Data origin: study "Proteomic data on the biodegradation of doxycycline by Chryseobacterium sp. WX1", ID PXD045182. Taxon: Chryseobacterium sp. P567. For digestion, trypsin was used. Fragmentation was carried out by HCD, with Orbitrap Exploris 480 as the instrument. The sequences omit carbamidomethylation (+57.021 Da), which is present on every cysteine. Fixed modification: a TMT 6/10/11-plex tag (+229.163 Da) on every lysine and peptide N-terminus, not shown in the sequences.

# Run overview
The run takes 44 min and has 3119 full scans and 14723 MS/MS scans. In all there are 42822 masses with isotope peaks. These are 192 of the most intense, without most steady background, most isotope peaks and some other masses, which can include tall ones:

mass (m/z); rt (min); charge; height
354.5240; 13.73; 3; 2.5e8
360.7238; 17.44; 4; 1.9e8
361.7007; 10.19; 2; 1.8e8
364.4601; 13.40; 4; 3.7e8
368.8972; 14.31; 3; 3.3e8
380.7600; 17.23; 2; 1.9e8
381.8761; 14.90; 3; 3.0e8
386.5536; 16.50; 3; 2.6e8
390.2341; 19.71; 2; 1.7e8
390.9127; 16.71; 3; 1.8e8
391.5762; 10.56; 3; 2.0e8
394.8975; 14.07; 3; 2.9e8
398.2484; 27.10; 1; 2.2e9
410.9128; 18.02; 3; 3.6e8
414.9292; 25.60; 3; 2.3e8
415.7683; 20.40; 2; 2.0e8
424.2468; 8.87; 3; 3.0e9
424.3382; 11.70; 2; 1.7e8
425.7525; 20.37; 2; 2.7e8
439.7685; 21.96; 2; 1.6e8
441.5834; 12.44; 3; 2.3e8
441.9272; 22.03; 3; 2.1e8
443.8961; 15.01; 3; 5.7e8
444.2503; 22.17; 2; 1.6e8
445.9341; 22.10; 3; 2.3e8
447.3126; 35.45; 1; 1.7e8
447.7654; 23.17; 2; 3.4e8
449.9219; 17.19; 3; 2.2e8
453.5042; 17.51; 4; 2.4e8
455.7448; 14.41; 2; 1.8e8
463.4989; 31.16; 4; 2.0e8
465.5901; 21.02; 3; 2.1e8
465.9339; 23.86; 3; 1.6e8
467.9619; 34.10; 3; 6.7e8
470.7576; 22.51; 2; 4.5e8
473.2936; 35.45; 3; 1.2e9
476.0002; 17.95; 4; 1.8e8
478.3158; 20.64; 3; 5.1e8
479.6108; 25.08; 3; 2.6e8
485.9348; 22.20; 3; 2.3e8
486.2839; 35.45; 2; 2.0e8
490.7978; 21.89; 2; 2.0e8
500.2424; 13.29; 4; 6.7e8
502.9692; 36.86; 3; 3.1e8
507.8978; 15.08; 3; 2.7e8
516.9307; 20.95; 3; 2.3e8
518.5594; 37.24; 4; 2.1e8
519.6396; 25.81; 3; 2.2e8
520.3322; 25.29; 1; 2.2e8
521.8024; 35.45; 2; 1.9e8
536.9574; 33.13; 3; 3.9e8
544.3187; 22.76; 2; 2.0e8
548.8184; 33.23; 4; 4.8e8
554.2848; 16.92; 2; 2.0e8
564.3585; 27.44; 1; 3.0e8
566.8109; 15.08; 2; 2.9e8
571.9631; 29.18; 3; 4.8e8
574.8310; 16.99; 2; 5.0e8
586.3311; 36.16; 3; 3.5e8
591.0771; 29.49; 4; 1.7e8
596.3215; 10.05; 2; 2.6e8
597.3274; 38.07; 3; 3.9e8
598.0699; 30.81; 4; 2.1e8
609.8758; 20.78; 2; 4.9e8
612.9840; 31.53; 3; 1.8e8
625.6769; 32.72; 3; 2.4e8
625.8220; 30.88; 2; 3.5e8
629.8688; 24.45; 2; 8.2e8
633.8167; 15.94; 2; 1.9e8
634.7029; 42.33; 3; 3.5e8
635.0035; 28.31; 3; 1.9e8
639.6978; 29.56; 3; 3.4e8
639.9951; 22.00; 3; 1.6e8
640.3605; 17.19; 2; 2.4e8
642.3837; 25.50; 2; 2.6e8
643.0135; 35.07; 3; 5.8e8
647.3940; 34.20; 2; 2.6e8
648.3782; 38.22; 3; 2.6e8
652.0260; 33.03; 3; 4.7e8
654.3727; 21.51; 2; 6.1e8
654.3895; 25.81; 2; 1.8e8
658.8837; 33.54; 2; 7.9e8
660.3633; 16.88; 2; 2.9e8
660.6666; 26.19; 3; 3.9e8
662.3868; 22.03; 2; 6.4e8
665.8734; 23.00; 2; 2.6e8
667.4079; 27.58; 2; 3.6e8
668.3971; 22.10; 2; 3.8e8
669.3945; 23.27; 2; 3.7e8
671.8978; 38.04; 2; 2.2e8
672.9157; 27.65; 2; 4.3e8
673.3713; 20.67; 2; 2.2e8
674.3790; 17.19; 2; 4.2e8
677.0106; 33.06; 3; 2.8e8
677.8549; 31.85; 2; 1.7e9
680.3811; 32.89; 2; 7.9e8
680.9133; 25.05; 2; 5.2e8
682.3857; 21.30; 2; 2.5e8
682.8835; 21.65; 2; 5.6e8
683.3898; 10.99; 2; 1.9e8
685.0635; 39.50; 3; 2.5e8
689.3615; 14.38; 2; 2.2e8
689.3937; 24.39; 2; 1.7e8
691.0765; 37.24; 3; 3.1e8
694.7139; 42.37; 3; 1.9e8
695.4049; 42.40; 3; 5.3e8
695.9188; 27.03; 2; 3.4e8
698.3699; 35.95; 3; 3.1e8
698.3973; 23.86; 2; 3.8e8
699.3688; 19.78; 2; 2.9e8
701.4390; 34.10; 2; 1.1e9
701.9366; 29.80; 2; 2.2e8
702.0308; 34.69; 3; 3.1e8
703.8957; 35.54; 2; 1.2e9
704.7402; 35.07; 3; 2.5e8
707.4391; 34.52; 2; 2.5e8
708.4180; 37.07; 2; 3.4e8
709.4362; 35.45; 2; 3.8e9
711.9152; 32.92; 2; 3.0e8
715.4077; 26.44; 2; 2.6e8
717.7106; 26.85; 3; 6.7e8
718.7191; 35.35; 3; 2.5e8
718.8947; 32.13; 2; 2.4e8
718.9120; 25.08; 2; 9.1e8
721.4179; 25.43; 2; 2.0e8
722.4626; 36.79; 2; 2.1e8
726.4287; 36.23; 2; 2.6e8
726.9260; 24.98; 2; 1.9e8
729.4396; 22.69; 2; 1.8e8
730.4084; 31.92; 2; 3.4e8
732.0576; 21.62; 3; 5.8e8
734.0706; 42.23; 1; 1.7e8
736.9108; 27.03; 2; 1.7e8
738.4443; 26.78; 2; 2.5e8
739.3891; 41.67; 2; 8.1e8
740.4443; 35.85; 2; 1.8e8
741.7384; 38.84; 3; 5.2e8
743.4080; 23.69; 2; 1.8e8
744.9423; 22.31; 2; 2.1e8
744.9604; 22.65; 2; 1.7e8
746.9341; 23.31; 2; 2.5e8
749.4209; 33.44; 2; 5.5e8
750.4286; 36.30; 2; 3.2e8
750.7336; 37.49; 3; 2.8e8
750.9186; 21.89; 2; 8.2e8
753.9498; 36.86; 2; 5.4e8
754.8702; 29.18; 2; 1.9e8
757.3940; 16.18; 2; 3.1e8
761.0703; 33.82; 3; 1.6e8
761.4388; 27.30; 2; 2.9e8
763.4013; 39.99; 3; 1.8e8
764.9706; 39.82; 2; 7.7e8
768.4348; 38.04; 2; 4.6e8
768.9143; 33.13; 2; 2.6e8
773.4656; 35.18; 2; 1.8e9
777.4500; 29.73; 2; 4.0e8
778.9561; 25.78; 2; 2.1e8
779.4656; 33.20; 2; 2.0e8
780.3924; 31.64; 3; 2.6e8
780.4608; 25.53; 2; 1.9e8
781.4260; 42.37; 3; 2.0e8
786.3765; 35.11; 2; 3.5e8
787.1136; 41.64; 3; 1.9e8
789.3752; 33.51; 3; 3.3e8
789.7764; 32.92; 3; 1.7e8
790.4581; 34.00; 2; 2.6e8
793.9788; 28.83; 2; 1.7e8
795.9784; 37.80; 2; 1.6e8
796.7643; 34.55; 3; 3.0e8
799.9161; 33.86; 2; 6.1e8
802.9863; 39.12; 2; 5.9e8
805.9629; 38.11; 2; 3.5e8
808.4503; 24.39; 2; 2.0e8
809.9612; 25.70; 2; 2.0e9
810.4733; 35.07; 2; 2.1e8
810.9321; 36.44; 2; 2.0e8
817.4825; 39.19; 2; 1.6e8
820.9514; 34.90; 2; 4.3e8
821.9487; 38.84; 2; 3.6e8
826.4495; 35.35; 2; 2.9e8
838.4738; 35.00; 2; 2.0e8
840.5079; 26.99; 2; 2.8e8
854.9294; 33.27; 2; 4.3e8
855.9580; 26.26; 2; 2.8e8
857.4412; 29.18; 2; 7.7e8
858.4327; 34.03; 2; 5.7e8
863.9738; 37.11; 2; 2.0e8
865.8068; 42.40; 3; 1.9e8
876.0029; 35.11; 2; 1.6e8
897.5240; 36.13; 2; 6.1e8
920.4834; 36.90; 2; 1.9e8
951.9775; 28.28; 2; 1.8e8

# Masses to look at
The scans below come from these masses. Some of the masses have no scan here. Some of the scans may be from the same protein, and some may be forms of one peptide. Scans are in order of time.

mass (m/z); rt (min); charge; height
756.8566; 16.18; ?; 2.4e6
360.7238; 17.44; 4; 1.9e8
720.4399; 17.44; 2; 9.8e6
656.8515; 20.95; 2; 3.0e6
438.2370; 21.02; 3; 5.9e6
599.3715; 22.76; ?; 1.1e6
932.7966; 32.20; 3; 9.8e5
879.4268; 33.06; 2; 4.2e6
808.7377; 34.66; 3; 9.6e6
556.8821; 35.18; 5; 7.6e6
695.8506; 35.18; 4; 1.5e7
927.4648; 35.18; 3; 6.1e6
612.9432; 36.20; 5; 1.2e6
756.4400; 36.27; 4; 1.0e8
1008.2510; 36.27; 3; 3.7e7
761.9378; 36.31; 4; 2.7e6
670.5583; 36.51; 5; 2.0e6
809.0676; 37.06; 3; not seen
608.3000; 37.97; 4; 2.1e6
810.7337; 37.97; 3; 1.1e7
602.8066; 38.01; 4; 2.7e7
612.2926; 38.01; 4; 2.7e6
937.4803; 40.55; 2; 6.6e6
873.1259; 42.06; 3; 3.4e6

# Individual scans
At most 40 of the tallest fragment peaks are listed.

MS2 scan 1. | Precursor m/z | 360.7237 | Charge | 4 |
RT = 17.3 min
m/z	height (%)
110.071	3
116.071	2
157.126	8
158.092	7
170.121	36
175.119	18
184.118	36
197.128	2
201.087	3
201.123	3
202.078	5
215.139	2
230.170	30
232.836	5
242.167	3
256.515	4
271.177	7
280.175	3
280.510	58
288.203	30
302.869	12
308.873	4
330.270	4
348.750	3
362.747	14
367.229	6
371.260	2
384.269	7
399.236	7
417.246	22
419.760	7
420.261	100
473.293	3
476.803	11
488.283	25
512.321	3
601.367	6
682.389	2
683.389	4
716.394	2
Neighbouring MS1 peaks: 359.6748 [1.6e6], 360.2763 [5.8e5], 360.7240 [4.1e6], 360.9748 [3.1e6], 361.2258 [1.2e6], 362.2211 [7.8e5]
Proposed peptides:
  HKDLAELR (near certain, 99%)
From: Succinate--CoA ligase [ADP-forming] subunit beta (sucC, A0A411DKH7, Chryseobacterium indologenes)
Peak assignments:
175.119  y1
288.203  y2
417.246  y3
488.283  y4
601.367  y5
716.394  y6
367.229  b1
184.118  b1^2
362.747  b2^2
242.167  b2^3
420.261  b3^2
280.510  b3^3
476.803  b4^2
512.321  b5^2
158.092  y1-NH3
271.177  y2-NH3
399.236  y3-H2O
201.087  int. AE
473.293  int. KD
110.071  imm H
230.170  intact tag

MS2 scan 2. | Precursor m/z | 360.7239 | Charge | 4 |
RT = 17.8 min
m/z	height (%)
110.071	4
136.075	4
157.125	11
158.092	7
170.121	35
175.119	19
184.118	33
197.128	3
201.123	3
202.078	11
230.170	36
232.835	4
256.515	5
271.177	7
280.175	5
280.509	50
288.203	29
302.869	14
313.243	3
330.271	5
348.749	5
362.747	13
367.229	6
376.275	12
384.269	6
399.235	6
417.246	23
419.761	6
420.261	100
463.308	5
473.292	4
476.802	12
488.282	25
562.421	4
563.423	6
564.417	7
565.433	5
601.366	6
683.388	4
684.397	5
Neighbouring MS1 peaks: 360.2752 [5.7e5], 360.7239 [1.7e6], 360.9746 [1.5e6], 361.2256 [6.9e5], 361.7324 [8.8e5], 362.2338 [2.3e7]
Same precursor as scan 1. Shared peaks include that scan's b3^2, b3^3, b4^2, y1, y2, y3, y4 and y5.
Proposed peptides:
  HKDLAELR (near certain, 99%)
From: Succinate--CoA ligase [ADP-forming] subunit beta (sucC, A0A411DKH7, Chryseobacterium indologenes)
Peak assignments:
175.119  y1
288.203  y2
417.246  y3
488.282  y4
601.366  y5
367.229  b1
184.118  b1^2
362.747  b2^2
420.261  b3^2
280.509  b3^3
476.802  b4^2
158.092  y1-NH3
271.177  y2-NH3
399.235  y3-H2O
473.292  int. KD
110.071  imm H
230.170  intact tag

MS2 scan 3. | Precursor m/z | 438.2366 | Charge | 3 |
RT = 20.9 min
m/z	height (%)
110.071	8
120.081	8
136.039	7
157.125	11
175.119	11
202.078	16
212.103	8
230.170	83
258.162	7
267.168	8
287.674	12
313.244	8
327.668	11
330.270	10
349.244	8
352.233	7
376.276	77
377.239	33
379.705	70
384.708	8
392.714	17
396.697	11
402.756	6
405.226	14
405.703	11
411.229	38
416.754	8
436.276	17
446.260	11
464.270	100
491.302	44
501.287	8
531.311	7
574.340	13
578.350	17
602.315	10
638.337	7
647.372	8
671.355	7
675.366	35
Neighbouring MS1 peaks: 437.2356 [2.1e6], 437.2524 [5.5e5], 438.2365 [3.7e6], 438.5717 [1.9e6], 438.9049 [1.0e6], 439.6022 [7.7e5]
Proposed peptides:
  FSPNM[Oxidation]DK (very likely, 85%)
From: Succinate--CoA ligase [ADP-forming] subunit beta (sucC, A0A411DKH7, Chryseobacterium indologenes)
Peak assignments:
376.276  y1
491.302  y2
638.337  y3
377.239  b1
464.270  b2
675.366  b4
574.340  y3-CH4SO
446.260  b2-H2O
349.244  a1
436.276  a2
647.372  a4
212.103  int. PN
120.081  imm F
230.170  intact tag

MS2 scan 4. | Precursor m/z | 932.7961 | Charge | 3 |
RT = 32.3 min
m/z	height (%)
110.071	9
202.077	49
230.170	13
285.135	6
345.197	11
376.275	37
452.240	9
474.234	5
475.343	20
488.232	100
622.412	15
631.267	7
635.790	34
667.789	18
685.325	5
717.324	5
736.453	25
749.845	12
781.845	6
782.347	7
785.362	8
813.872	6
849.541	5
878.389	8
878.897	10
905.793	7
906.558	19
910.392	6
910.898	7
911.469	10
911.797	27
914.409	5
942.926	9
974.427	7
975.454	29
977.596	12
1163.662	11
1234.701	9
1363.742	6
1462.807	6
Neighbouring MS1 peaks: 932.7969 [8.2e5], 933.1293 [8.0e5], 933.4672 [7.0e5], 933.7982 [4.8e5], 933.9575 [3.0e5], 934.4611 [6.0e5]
Proposed peptides:
  DTREEDPM[Oxidation]DVEAGEAGLNFVK (near certain, 99%)
From: Succinate--CoA ligase [ADP-forming] subunit beta (sucC, A0A411DKH7, Chryseobacterium indologenes)
Peak assignments:
376.275  y1
475.343  y2
622.412  y3
736.453  y4
849.541  y5
906.558  y6
977.596  y7
1163.662  y9
1234.701  y10
1363.742  y11
1462.807  y12
911.469  y15^2
345.197  b1
975.454  b6
488.232  b6^2
667.789  b9^2
717.324  b10^2
781.845  b11^2
910.392  b14^2
974.427  b16^2
230.170  intact tag
782.347  b11^2 13C
910.898  b14^2 13C

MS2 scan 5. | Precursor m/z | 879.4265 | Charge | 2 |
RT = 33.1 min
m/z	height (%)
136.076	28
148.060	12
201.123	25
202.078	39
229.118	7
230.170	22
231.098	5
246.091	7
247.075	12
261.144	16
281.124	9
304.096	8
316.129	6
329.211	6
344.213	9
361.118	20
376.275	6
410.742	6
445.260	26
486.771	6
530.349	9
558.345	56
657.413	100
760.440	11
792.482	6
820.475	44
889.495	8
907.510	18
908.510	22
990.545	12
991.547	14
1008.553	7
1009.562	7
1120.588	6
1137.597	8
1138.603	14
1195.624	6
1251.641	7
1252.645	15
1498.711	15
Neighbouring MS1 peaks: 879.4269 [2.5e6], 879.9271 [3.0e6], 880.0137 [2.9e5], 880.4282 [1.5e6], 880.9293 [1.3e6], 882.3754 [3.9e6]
Proposed peptides:
  NTIVYSTEGGMDIE (near certain, 99%)
From: Succinate--CoA ligase [ADP-forming] subunit beta (sucC, A0A411DKH7, Chryseobacterium indologenes)
Peak assignments:
148.060  y1
261.144  y2
344.213  b1
445.260  b2
558.345  b3
657.413  b4
820.475  b5
907.510  b6
1008.553  b7
1137.597  b8
1251.641  b10
889.495  b6-H2O
990.545  b7-H2O
530.349  a3
792.482  a5
201.123  int. DI-CO
229.118  int. DI
231.098  int. TE
246.091  int. GGM
247.075  int. MD
304.096  int. GMD
361.118  int. GGMD
136.076  imm Y
230.170  intact tag
991.547  b7-H2O 13C
1009.562  b7 13C

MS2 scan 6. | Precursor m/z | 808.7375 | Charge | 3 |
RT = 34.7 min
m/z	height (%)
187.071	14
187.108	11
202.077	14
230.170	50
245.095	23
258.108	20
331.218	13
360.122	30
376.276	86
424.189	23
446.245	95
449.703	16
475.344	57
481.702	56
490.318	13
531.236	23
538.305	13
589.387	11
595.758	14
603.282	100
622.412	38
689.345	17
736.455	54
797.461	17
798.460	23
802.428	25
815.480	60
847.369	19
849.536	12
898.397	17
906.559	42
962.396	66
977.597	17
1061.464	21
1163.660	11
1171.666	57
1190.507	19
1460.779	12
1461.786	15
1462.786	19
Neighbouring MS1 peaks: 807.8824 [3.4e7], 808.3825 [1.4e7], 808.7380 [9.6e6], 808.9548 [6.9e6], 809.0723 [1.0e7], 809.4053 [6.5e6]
Relative to scan 4, this peptide measures about 372.18 Da lighter. Recurring here: scan 4's y1, y2, y3, y4, y5, y6, y7 and y9. Moved by the same mass: scan 4's b6 to 603.282 (b3 here).
Proposed peptides:
  EEDPM[Oxidation]DVEAGEAGLNFVK (near certain, 99%)
From: Succinate--CoA ligase [ADP-forming] subunit beta (sucC, A0A411DKH7, Chryseobacterium indologenes)
Peak assignments:
376.276  y1
475.344  y2
622.412  y3
736.455  y4
849.536  y5
906.559  y6
977.597  y7
1163.660  y9
603.282  b3
847.369  b5
962.396  b6
1061.464  b7
1190.507  b8
898.397  b6-CH4SO
331.218  a1
187.071  int. GE
245.095  int. PM[Oxidation]
258.108  int. EAG
360.122  int. DPM[Oxidation]
230.170  intact tag

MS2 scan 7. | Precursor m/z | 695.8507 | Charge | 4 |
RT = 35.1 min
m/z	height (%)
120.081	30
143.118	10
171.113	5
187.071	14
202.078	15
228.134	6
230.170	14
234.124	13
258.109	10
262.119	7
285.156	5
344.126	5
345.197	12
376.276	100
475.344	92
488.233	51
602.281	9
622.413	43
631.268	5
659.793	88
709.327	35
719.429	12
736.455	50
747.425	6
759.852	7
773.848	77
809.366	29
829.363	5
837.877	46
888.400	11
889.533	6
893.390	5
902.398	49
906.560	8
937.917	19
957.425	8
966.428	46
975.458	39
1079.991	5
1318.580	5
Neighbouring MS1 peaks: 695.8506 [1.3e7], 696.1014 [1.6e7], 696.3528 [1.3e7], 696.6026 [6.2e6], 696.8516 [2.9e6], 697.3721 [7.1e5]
Compared with scan 4, this peptide measures about 15.99 Da lighter. Recurring here: that scan's b1, b6, b6^2, y1, y2, y3, y4 and y6. Shifted by that mass, divided by the ion's charge: scan 4's b9^2 to 659.793, b10^2 to 709.327, b11^2 to 773.848, b14^2 to 902.398, b16^2 to 966.428.
Proposed peptides:
  DTREEDPMDVEAGEAGLNFVK (near certain, 99%)
From: Succinate--CoA ligase [ADP-forming] subunit beta (sucC, A0A411DKH7, Chryseobacterium indologenes)
Peak assignments:
376.276  y1
475.344  y2
622.413  y3
736.455  y4
906.560  y6
345.197  b1
975.458  b6
488.233  b6^2
602.281  b8^2
1318.580  b9
659.793  b9^2
709.327  b10^2
773.848  b11^2
809.366  b12^2
837.877  b13^2
902.398  b14^2
937.917  b15^2
966.428  b16^2
1079.991  b18^2
719.429  y4-NH3
889.533  y6-NH3
829.363  b13-NH3^2
893.390  b14-H2O^2
957.425  b16-H2O^2
143.118  int. GL-CO
171.113  int. GL
187.071  int. GE
228.134  int. LN
234.124  int. NF-CO
258.109  int. EAG
262.119  int. NF
285.156  int. GLN
344.126  int. DPM
120.081  imm F
230.170  intact tag

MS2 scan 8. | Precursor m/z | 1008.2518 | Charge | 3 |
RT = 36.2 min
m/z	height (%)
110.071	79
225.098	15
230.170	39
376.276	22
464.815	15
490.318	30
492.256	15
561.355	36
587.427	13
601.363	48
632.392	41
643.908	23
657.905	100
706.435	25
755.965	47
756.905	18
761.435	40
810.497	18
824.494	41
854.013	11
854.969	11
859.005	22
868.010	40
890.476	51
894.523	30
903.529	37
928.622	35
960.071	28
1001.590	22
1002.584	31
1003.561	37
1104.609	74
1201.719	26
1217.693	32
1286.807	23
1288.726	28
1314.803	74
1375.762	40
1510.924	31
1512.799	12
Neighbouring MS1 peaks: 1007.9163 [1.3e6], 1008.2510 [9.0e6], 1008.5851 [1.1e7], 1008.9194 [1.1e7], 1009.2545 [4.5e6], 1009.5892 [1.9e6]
Proposed peptides:
  KLIDESGLPVHSAITLEEAANK (near certain, 99%)
From: Succinate--CoA ligase [ADP-forming] subunit beta (sucC, A0A411DKH7, Chryseobacterium indologenes)
Peak assignments:
376.276  y1
490.318  y2
561.355  y3
632.392  y4
761.435  y5
890.476  y6
1003.561  y7
1104.609  y8
1217.693  y9
1288.726  y10
1375.762  y11
854.969  y14^2
587.427  b1
928.622  b4
464.815  b4^2
1201.719  b7
601.363  b7^2
1314.803  b8
657.905  b8^2
706.435  b9^2
1510.924  b10
755.965  b10^2
824.494  b11^2
868.010  b12^2
903.529  b13^2
960.071  b14^2
859.005  b12-H2O^2
894.523  b13-H2O^2
1001.590  b15-H2O^2
1286.807  a8
1002.584  parent-NH3^3
225.098  int. HS
492.256  int. PVHSA
110.071  imm H
230.170  intact tag

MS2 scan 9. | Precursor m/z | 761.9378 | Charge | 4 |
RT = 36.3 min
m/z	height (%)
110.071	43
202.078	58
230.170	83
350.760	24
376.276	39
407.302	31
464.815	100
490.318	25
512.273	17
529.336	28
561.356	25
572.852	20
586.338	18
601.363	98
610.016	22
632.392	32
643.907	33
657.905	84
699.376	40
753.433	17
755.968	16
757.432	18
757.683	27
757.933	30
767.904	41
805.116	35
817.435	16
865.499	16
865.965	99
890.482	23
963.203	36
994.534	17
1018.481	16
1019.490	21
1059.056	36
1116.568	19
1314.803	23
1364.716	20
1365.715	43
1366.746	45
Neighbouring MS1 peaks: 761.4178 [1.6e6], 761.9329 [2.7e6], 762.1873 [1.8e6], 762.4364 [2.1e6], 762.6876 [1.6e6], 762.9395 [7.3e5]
Proposed peptides: unassigned

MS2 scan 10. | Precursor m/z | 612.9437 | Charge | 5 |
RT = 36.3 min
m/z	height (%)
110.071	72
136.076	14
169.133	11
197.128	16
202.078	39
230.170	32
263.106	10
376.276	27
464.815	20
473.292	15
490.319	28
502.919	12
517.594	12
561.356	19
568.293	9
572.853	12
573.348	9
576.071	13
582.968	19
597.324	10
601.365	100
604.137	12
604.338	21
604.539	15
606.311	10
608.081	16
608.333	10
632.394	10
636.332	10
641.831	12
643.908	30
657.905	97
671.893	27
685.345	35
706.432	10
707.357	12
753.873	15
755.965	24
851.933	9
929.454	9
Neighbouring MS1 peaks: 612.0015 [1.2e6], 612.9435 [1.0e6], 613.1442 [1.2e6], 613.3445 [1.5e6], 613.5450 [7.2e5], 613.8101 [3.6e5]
Relative to scan 8, the neutral mass is about 37.95 Da heavier. The peaks in common include that scan's b7^2, b8^2, b9^2, b10^2, y1, y2, y3 and y4.
Proposed peptides:
  KLIDESGLPVHSAITLEEAANK plus a calcium ion in place of two protons (+37.947 Da), site not determined (very likely, 90%)
From: Succinate--CoA ligase [ADP-forming] subunit beta (sucC, A0A411DKH7, Chryseobacterium indologenes)
Peak assignments:
376.276  y1
490.319  y2
561.356  y3
632.394  y4
707.357  y11^2
517.594  y12^3
582.968  y14^3
464.815  b4^2
572.853  b6^2
601.365  b7^2
657.905  b8^2
706.432  b9^2
755.965  b10^2
473.292  y2-NH3
169.133  int. PV-CO
197.128  int. PV
110.071  imm H
230.170  intact tag

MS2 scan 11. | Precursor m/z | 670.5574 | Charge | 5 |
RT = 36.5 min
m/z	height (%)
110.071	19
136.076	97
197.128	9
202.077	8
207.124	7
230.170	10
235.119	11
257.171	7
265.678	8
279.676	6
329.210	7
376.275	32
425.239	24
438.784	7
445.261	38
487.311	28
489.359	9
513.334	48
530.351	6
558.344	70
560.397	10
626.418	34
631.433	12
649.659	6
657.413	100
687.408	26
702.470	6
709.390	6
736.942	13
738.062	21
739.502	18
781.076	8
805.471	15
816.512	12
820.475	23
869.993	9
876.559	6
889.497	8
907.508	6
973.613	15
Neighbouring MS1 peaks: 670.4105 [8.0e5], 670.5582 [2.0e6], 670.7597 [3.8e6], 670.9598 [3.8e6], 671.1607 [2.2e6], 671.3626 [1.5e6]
Against scan 5, this peptide measures about 1590.91 Da heavier. Shared peaks include that scan's b2, b3, b4, b5 and b6.
Proposed peptides:
  NTIVYSTEGGMDIEHVAEVTPHLIHK (near certain, 99%)
From: Succinate--CoA ligase [ADP-forming] subunit beta (sucC, A0A411DKH7, Chryseobacterium indologenes)
Peak assignments:
376.275  y1
513.334  y2
257.171  y2^2
626.418  y3
739.502  y4
876.559  y5
438.784  y5^2
973.613  y6
487.311  y6^2
687.408  y10^2
736.942  y11^2
805.471  y12^2
869.993  y13^2
738.062  y18^3
781.076  y19^3
445.261  b2
558.344  b3
657.413  b4
820.475  b5
907.508  b6
889.497  b6-H2O
530.351  a3
207.124  int. PH-CO
235.119  int. PH
110.071  imm H
136.076  imm Y
230.170  intact tag

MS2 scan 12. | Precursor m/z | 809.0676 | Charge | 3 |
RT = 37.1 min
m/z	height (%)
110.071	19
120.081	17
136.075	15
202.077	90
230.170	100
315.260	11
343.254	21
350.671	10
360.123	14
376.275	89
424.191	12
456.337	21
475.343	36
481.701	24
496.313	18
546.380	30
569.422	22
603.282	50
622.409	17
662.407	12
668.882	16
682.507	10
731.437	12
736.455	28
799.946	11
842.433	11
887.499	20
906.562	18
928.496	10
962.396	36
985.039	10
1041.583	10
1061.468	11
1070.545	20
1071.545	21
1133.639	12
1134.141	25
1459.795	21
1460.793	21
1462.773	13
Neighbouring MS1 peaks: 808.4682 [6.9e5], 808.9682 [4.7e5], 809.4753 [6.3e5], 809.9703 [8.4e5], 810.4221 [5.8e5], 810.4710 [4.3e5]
Proposed peptides:
  EEDPM[Oxidation]DVEAGEAGLNFVK with an M+1 precursor (very likely, 90%)
From: Succinate--CoA ligase [ADP-forming] subunit beta (sucC, A0A411DKH7, Chryseobacterium indologenes)
Peak assignments:
376.275  y1
475.343  y2
622.409  y3
736.455  y4
906.562  y6
603.282  b3
962.396  b6
1061.468  b7
360.123  int. DPM[Oxidation]
120.081  imm F
230.170  intact tag

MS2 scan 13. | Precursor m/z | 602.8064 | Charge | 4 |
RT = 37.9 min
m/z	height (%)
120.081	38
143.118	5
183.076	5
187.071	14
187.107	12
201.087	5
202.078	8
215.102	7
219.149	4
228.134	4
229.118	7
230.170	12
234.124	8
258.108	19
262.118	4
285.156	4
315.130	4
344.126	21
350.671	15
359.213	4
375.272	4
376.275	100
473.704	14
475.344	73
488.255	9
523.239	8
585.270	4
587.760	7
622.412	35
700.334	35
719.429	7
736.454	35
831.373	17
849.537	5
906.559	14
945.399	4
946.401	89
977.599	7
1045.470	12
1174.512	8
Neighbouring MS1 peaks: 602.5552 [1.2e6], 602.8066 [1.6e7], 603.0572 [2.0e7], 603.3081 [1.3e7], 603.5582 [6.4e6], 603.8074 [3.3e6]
Against scan 6, the neutral mass is about 15.99 Da lighter. Shared peaks include scan 6's y1, y2, y3, y4, y5, y6 and y7. Moved by the same mass: that scan's b5 to 831.373, b6 to 946.401, b7 to 1045.470, b8 to 1174.512.
Proposed peptides:
  EEDPMDVEAGEAGLNFVK (near certain, 99%)
From: Succinate--CoA ligase [ADP-forming] subunit beta (sucC, A0A411DKH7, Chryseobacterium indologenes)
Peak assignments:
376.275  y1
475.344  y2
622.412  y3
736.454  y4
849.537  y5
906.559  y6
977.599  y7
359.213  b1
488.255  b2
700.334  b4
831.373  b5
946.401  b6
1045.470  b7
1174.512  b8
719.429  y4-NH3
585.270  b3-H2O
183.076  int. EA-H2O
187.071  int. GE
187.107  int. DV-CO
201.087  int. EA
215.102  int. DV
228.134  int. LN
229.118  int. VE
234.124  int. NF-CO
258.108  int. EAG
262.118  int. NF
285.156  int. GLN
315.130  int. GEAG
344.126  int. DPM
120.081  imm F
230.170  intact tag

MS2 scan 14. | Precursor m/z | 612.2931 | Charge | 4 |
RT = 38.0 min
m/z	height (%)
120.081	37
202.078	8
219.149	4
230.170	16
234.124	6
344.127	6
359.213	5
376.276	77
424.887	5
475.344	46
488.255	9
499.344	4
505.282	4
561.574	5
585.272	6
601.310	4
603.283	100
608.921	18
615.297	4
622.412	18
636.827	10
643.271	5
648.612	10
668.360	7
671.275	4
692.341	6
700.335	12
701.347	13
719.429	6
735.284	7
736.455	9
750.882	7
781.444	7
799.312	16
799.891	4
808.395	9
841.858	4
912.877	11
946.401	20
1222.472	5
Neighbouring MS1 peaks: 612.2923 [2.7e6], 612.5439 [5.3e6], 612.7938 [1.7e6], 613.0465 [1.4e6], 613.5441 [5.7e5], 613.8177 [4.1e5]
Relative to scan 13, the neutral mass is about 37.95 Da heavier. Recurring here: scan 13's b1, b2, b4, b6, y1, y2, y3 and y4.
Proposed peptides:
  EEDPMDVEAGEAGLNFVK + a calcium ion in place of two protons (+37.947 Da) (site open) (very likely, 90%)
From: Succinate--CoA ligase [ADP-forming] subunit beta (sucC, A0A411DKH7, Chryseobacterium indologenes)
Peak assignments:
376.276  y1
475.344  y2
622.412  y3
736.455  y4
601.310  y9^2
636.827  y10^2
701.347  y11^2
750.882  y12^2
808.395  y13^2
359.213  b1
488.255  b2
603.283  b3
700.335  b4
946.401  b6
719.429  y4-NH3
692.341  y11-H2O^2
585.272  b3-H2O
344.127  int. DPM
643.271  int. PMDVEA
120.081  imm F
230.170  intact tag

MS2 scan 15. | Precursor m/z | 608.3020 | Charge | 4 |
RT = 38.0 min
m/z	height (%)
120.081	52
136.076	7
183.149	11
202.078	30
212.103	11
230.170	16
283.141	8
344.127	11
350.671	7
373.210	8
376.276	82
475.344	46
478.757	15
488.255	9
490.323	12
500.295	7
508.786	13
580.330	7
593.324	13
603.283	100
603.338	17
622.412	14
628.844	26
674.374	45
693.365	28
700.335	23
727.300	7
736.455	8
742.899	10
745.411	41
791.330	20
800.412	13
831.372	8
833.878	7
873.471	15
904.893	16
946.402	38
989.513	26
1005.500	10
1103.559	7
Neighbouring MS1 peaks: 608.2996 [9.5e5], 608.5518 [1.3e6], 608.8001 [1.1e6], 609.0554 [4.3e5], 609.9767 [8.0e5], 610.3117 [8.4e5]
Compared with scan 13, the neutral mass is about 21.98 Da heavier. Recurring here: that scan's b2, b4, b5, b6, y1, y2, y3 and y4.
Proposed peptides:
  EEDPMDVEAGEAGLNFVK and a sodium ion in place of a proton (+21.982 Da), position not fixed by the fragments (very likely, 90%)
From: Succinate--CoA ligase [ADP-forming] subunit beta (sucC, A0A411DKH7, Chryseobacterium indologenes)
Peak assignments:
376.276  y1
475.344  y2
622.412  y3
736.455  y4
593.324  y9^2
628.844  y10^2
693.365  y11^2
742.899  y12^2
800.412  y13^2
488.255  b2
603.283  b3
700.335  b4
831.372  b5
946.402  b6
344.127  int. DPM
120.081  imm F
230.170  intact tag

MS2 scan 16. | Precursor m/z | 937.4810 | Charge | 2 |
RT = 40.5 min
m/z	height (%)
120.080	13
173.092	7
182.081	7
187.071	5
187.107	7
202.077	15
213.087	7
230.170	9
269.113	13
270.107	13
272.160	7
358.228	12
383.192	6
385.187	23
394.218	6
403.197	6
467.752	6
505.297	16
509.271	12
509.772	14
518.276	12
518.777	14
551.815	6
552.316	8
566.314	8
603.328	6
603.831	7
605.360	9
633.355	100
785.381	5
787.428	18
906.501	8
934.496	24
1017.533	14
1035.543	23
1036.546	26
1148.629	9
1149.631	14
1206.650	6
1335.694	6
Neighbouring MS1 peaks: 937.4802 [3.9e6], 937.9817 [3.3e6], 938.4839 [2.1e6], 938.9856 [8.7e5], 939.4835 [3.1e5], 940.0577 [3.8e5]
Proposed peptides:
  QFQPGFTLGETAVSY (near certain, 99%)
From: Ferredoxin--NADP reductase (EU348_15390, A0A411DQ48, Chryseobacterium indologenes)
Peak assignments:
182.081  y1
269.113  y2
358.228  b1
505.297  b2
633.355  b3
787.428  b5
934.496  b6
1035.543  b7
1148.629  b8
1017.533  b7-H2O
605.360  a3
906.501  a6
173.092  int. TA
187.071  int. GE
187.107  int. VS
272.160  int. TLG
403.197  int. PGFT
120.080  imm F
230.170  intact tag
1036.546  b7 13C

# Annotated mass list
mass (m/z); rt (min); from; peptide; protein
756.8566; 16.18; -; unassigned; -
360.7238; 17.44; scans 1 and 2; HKDLAELR; sucC
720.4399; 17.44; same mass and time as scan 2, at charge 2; HKDLAELR; sucC
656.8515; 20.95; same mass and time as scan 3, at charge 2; FSPNM[Oxidation]DK; sucC
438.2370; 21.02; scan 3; FSPNM[Oxidation]DK; sucC
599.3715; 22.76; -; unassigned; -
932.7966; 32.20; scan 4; DTREEDPM[Oxidation]DVEAGEAGLNFVK; sucC
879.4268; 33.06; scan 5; NTIVYSTEGGMDIE; sucC
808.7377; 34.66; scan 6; EEDPM[Oxidation]DVEAGEAGLNFVK; sucC
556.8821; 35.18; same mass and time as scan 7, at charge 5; DTREEDPMDVEAGEAGLNFVK; sucC
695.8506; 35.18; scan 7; DTREEDPMDVEAGEAGLNFVK; sucC
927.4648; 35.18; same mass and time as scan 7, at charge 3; DTREEDPMDVEAGEAGLNFVK; sucC
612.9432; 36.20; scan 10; KLIDESGLPVHSAITLEEAANK with a calcium ion in place of two protons (+37.947 Da) (unlocalised); sucC
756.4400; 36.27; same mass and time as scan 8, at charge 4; KLIDESGLPVHSAITLEEAANK; sucC
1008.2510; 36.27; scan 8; KLIDESGLPVHSAITLEEAANK; sucC
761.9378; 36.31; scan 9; unassigned; -
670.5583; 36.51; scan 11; NTIVYSTEGGMDIEHVAEVTPHLIHK; sucC
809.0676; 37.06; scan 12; EEDPM[Oxidation]DVEAGEAGLNFVK with an M+1 precursor; sucC
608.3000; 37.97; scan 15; EEDPMDVEAGEAGLNFVK, carrying a sodium ion in place of a proton (+21.982 Da) at an undetermined site; sucC
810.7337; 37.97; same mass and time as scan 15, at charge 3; EEDPMDVEAGEAGLNFVK with a sodium ion in place of a proton (+21.982 Da); the site is not settled; sucC
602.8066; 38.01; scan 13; EEDPMDVEAGEAGLNFVK; sucC
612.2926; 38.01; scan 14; EEDPMDVEAGEAGLNFVK + a calcium ion in place of two protons (+37.947 Da) (site open); sucC
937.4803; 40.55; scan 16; QFQPGFTLGETAVSY; Ferredoxin--NADP reductase (A0A411DQ48)
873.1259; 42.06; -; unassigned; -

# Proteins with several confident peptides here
- Scans 1, 2, 3, 4, 5, 6, 7, 8, 10, 11, 12, 13, 14 and 15: 7 peptides of Succinate--CoA ligase [ADP-forming] subunit beta (sucC, A0A411DKH7, Chryseobacterium indologenes). These scans cover residues 66-72, 130-155, 235-263 and 369-390 of its 396 residues.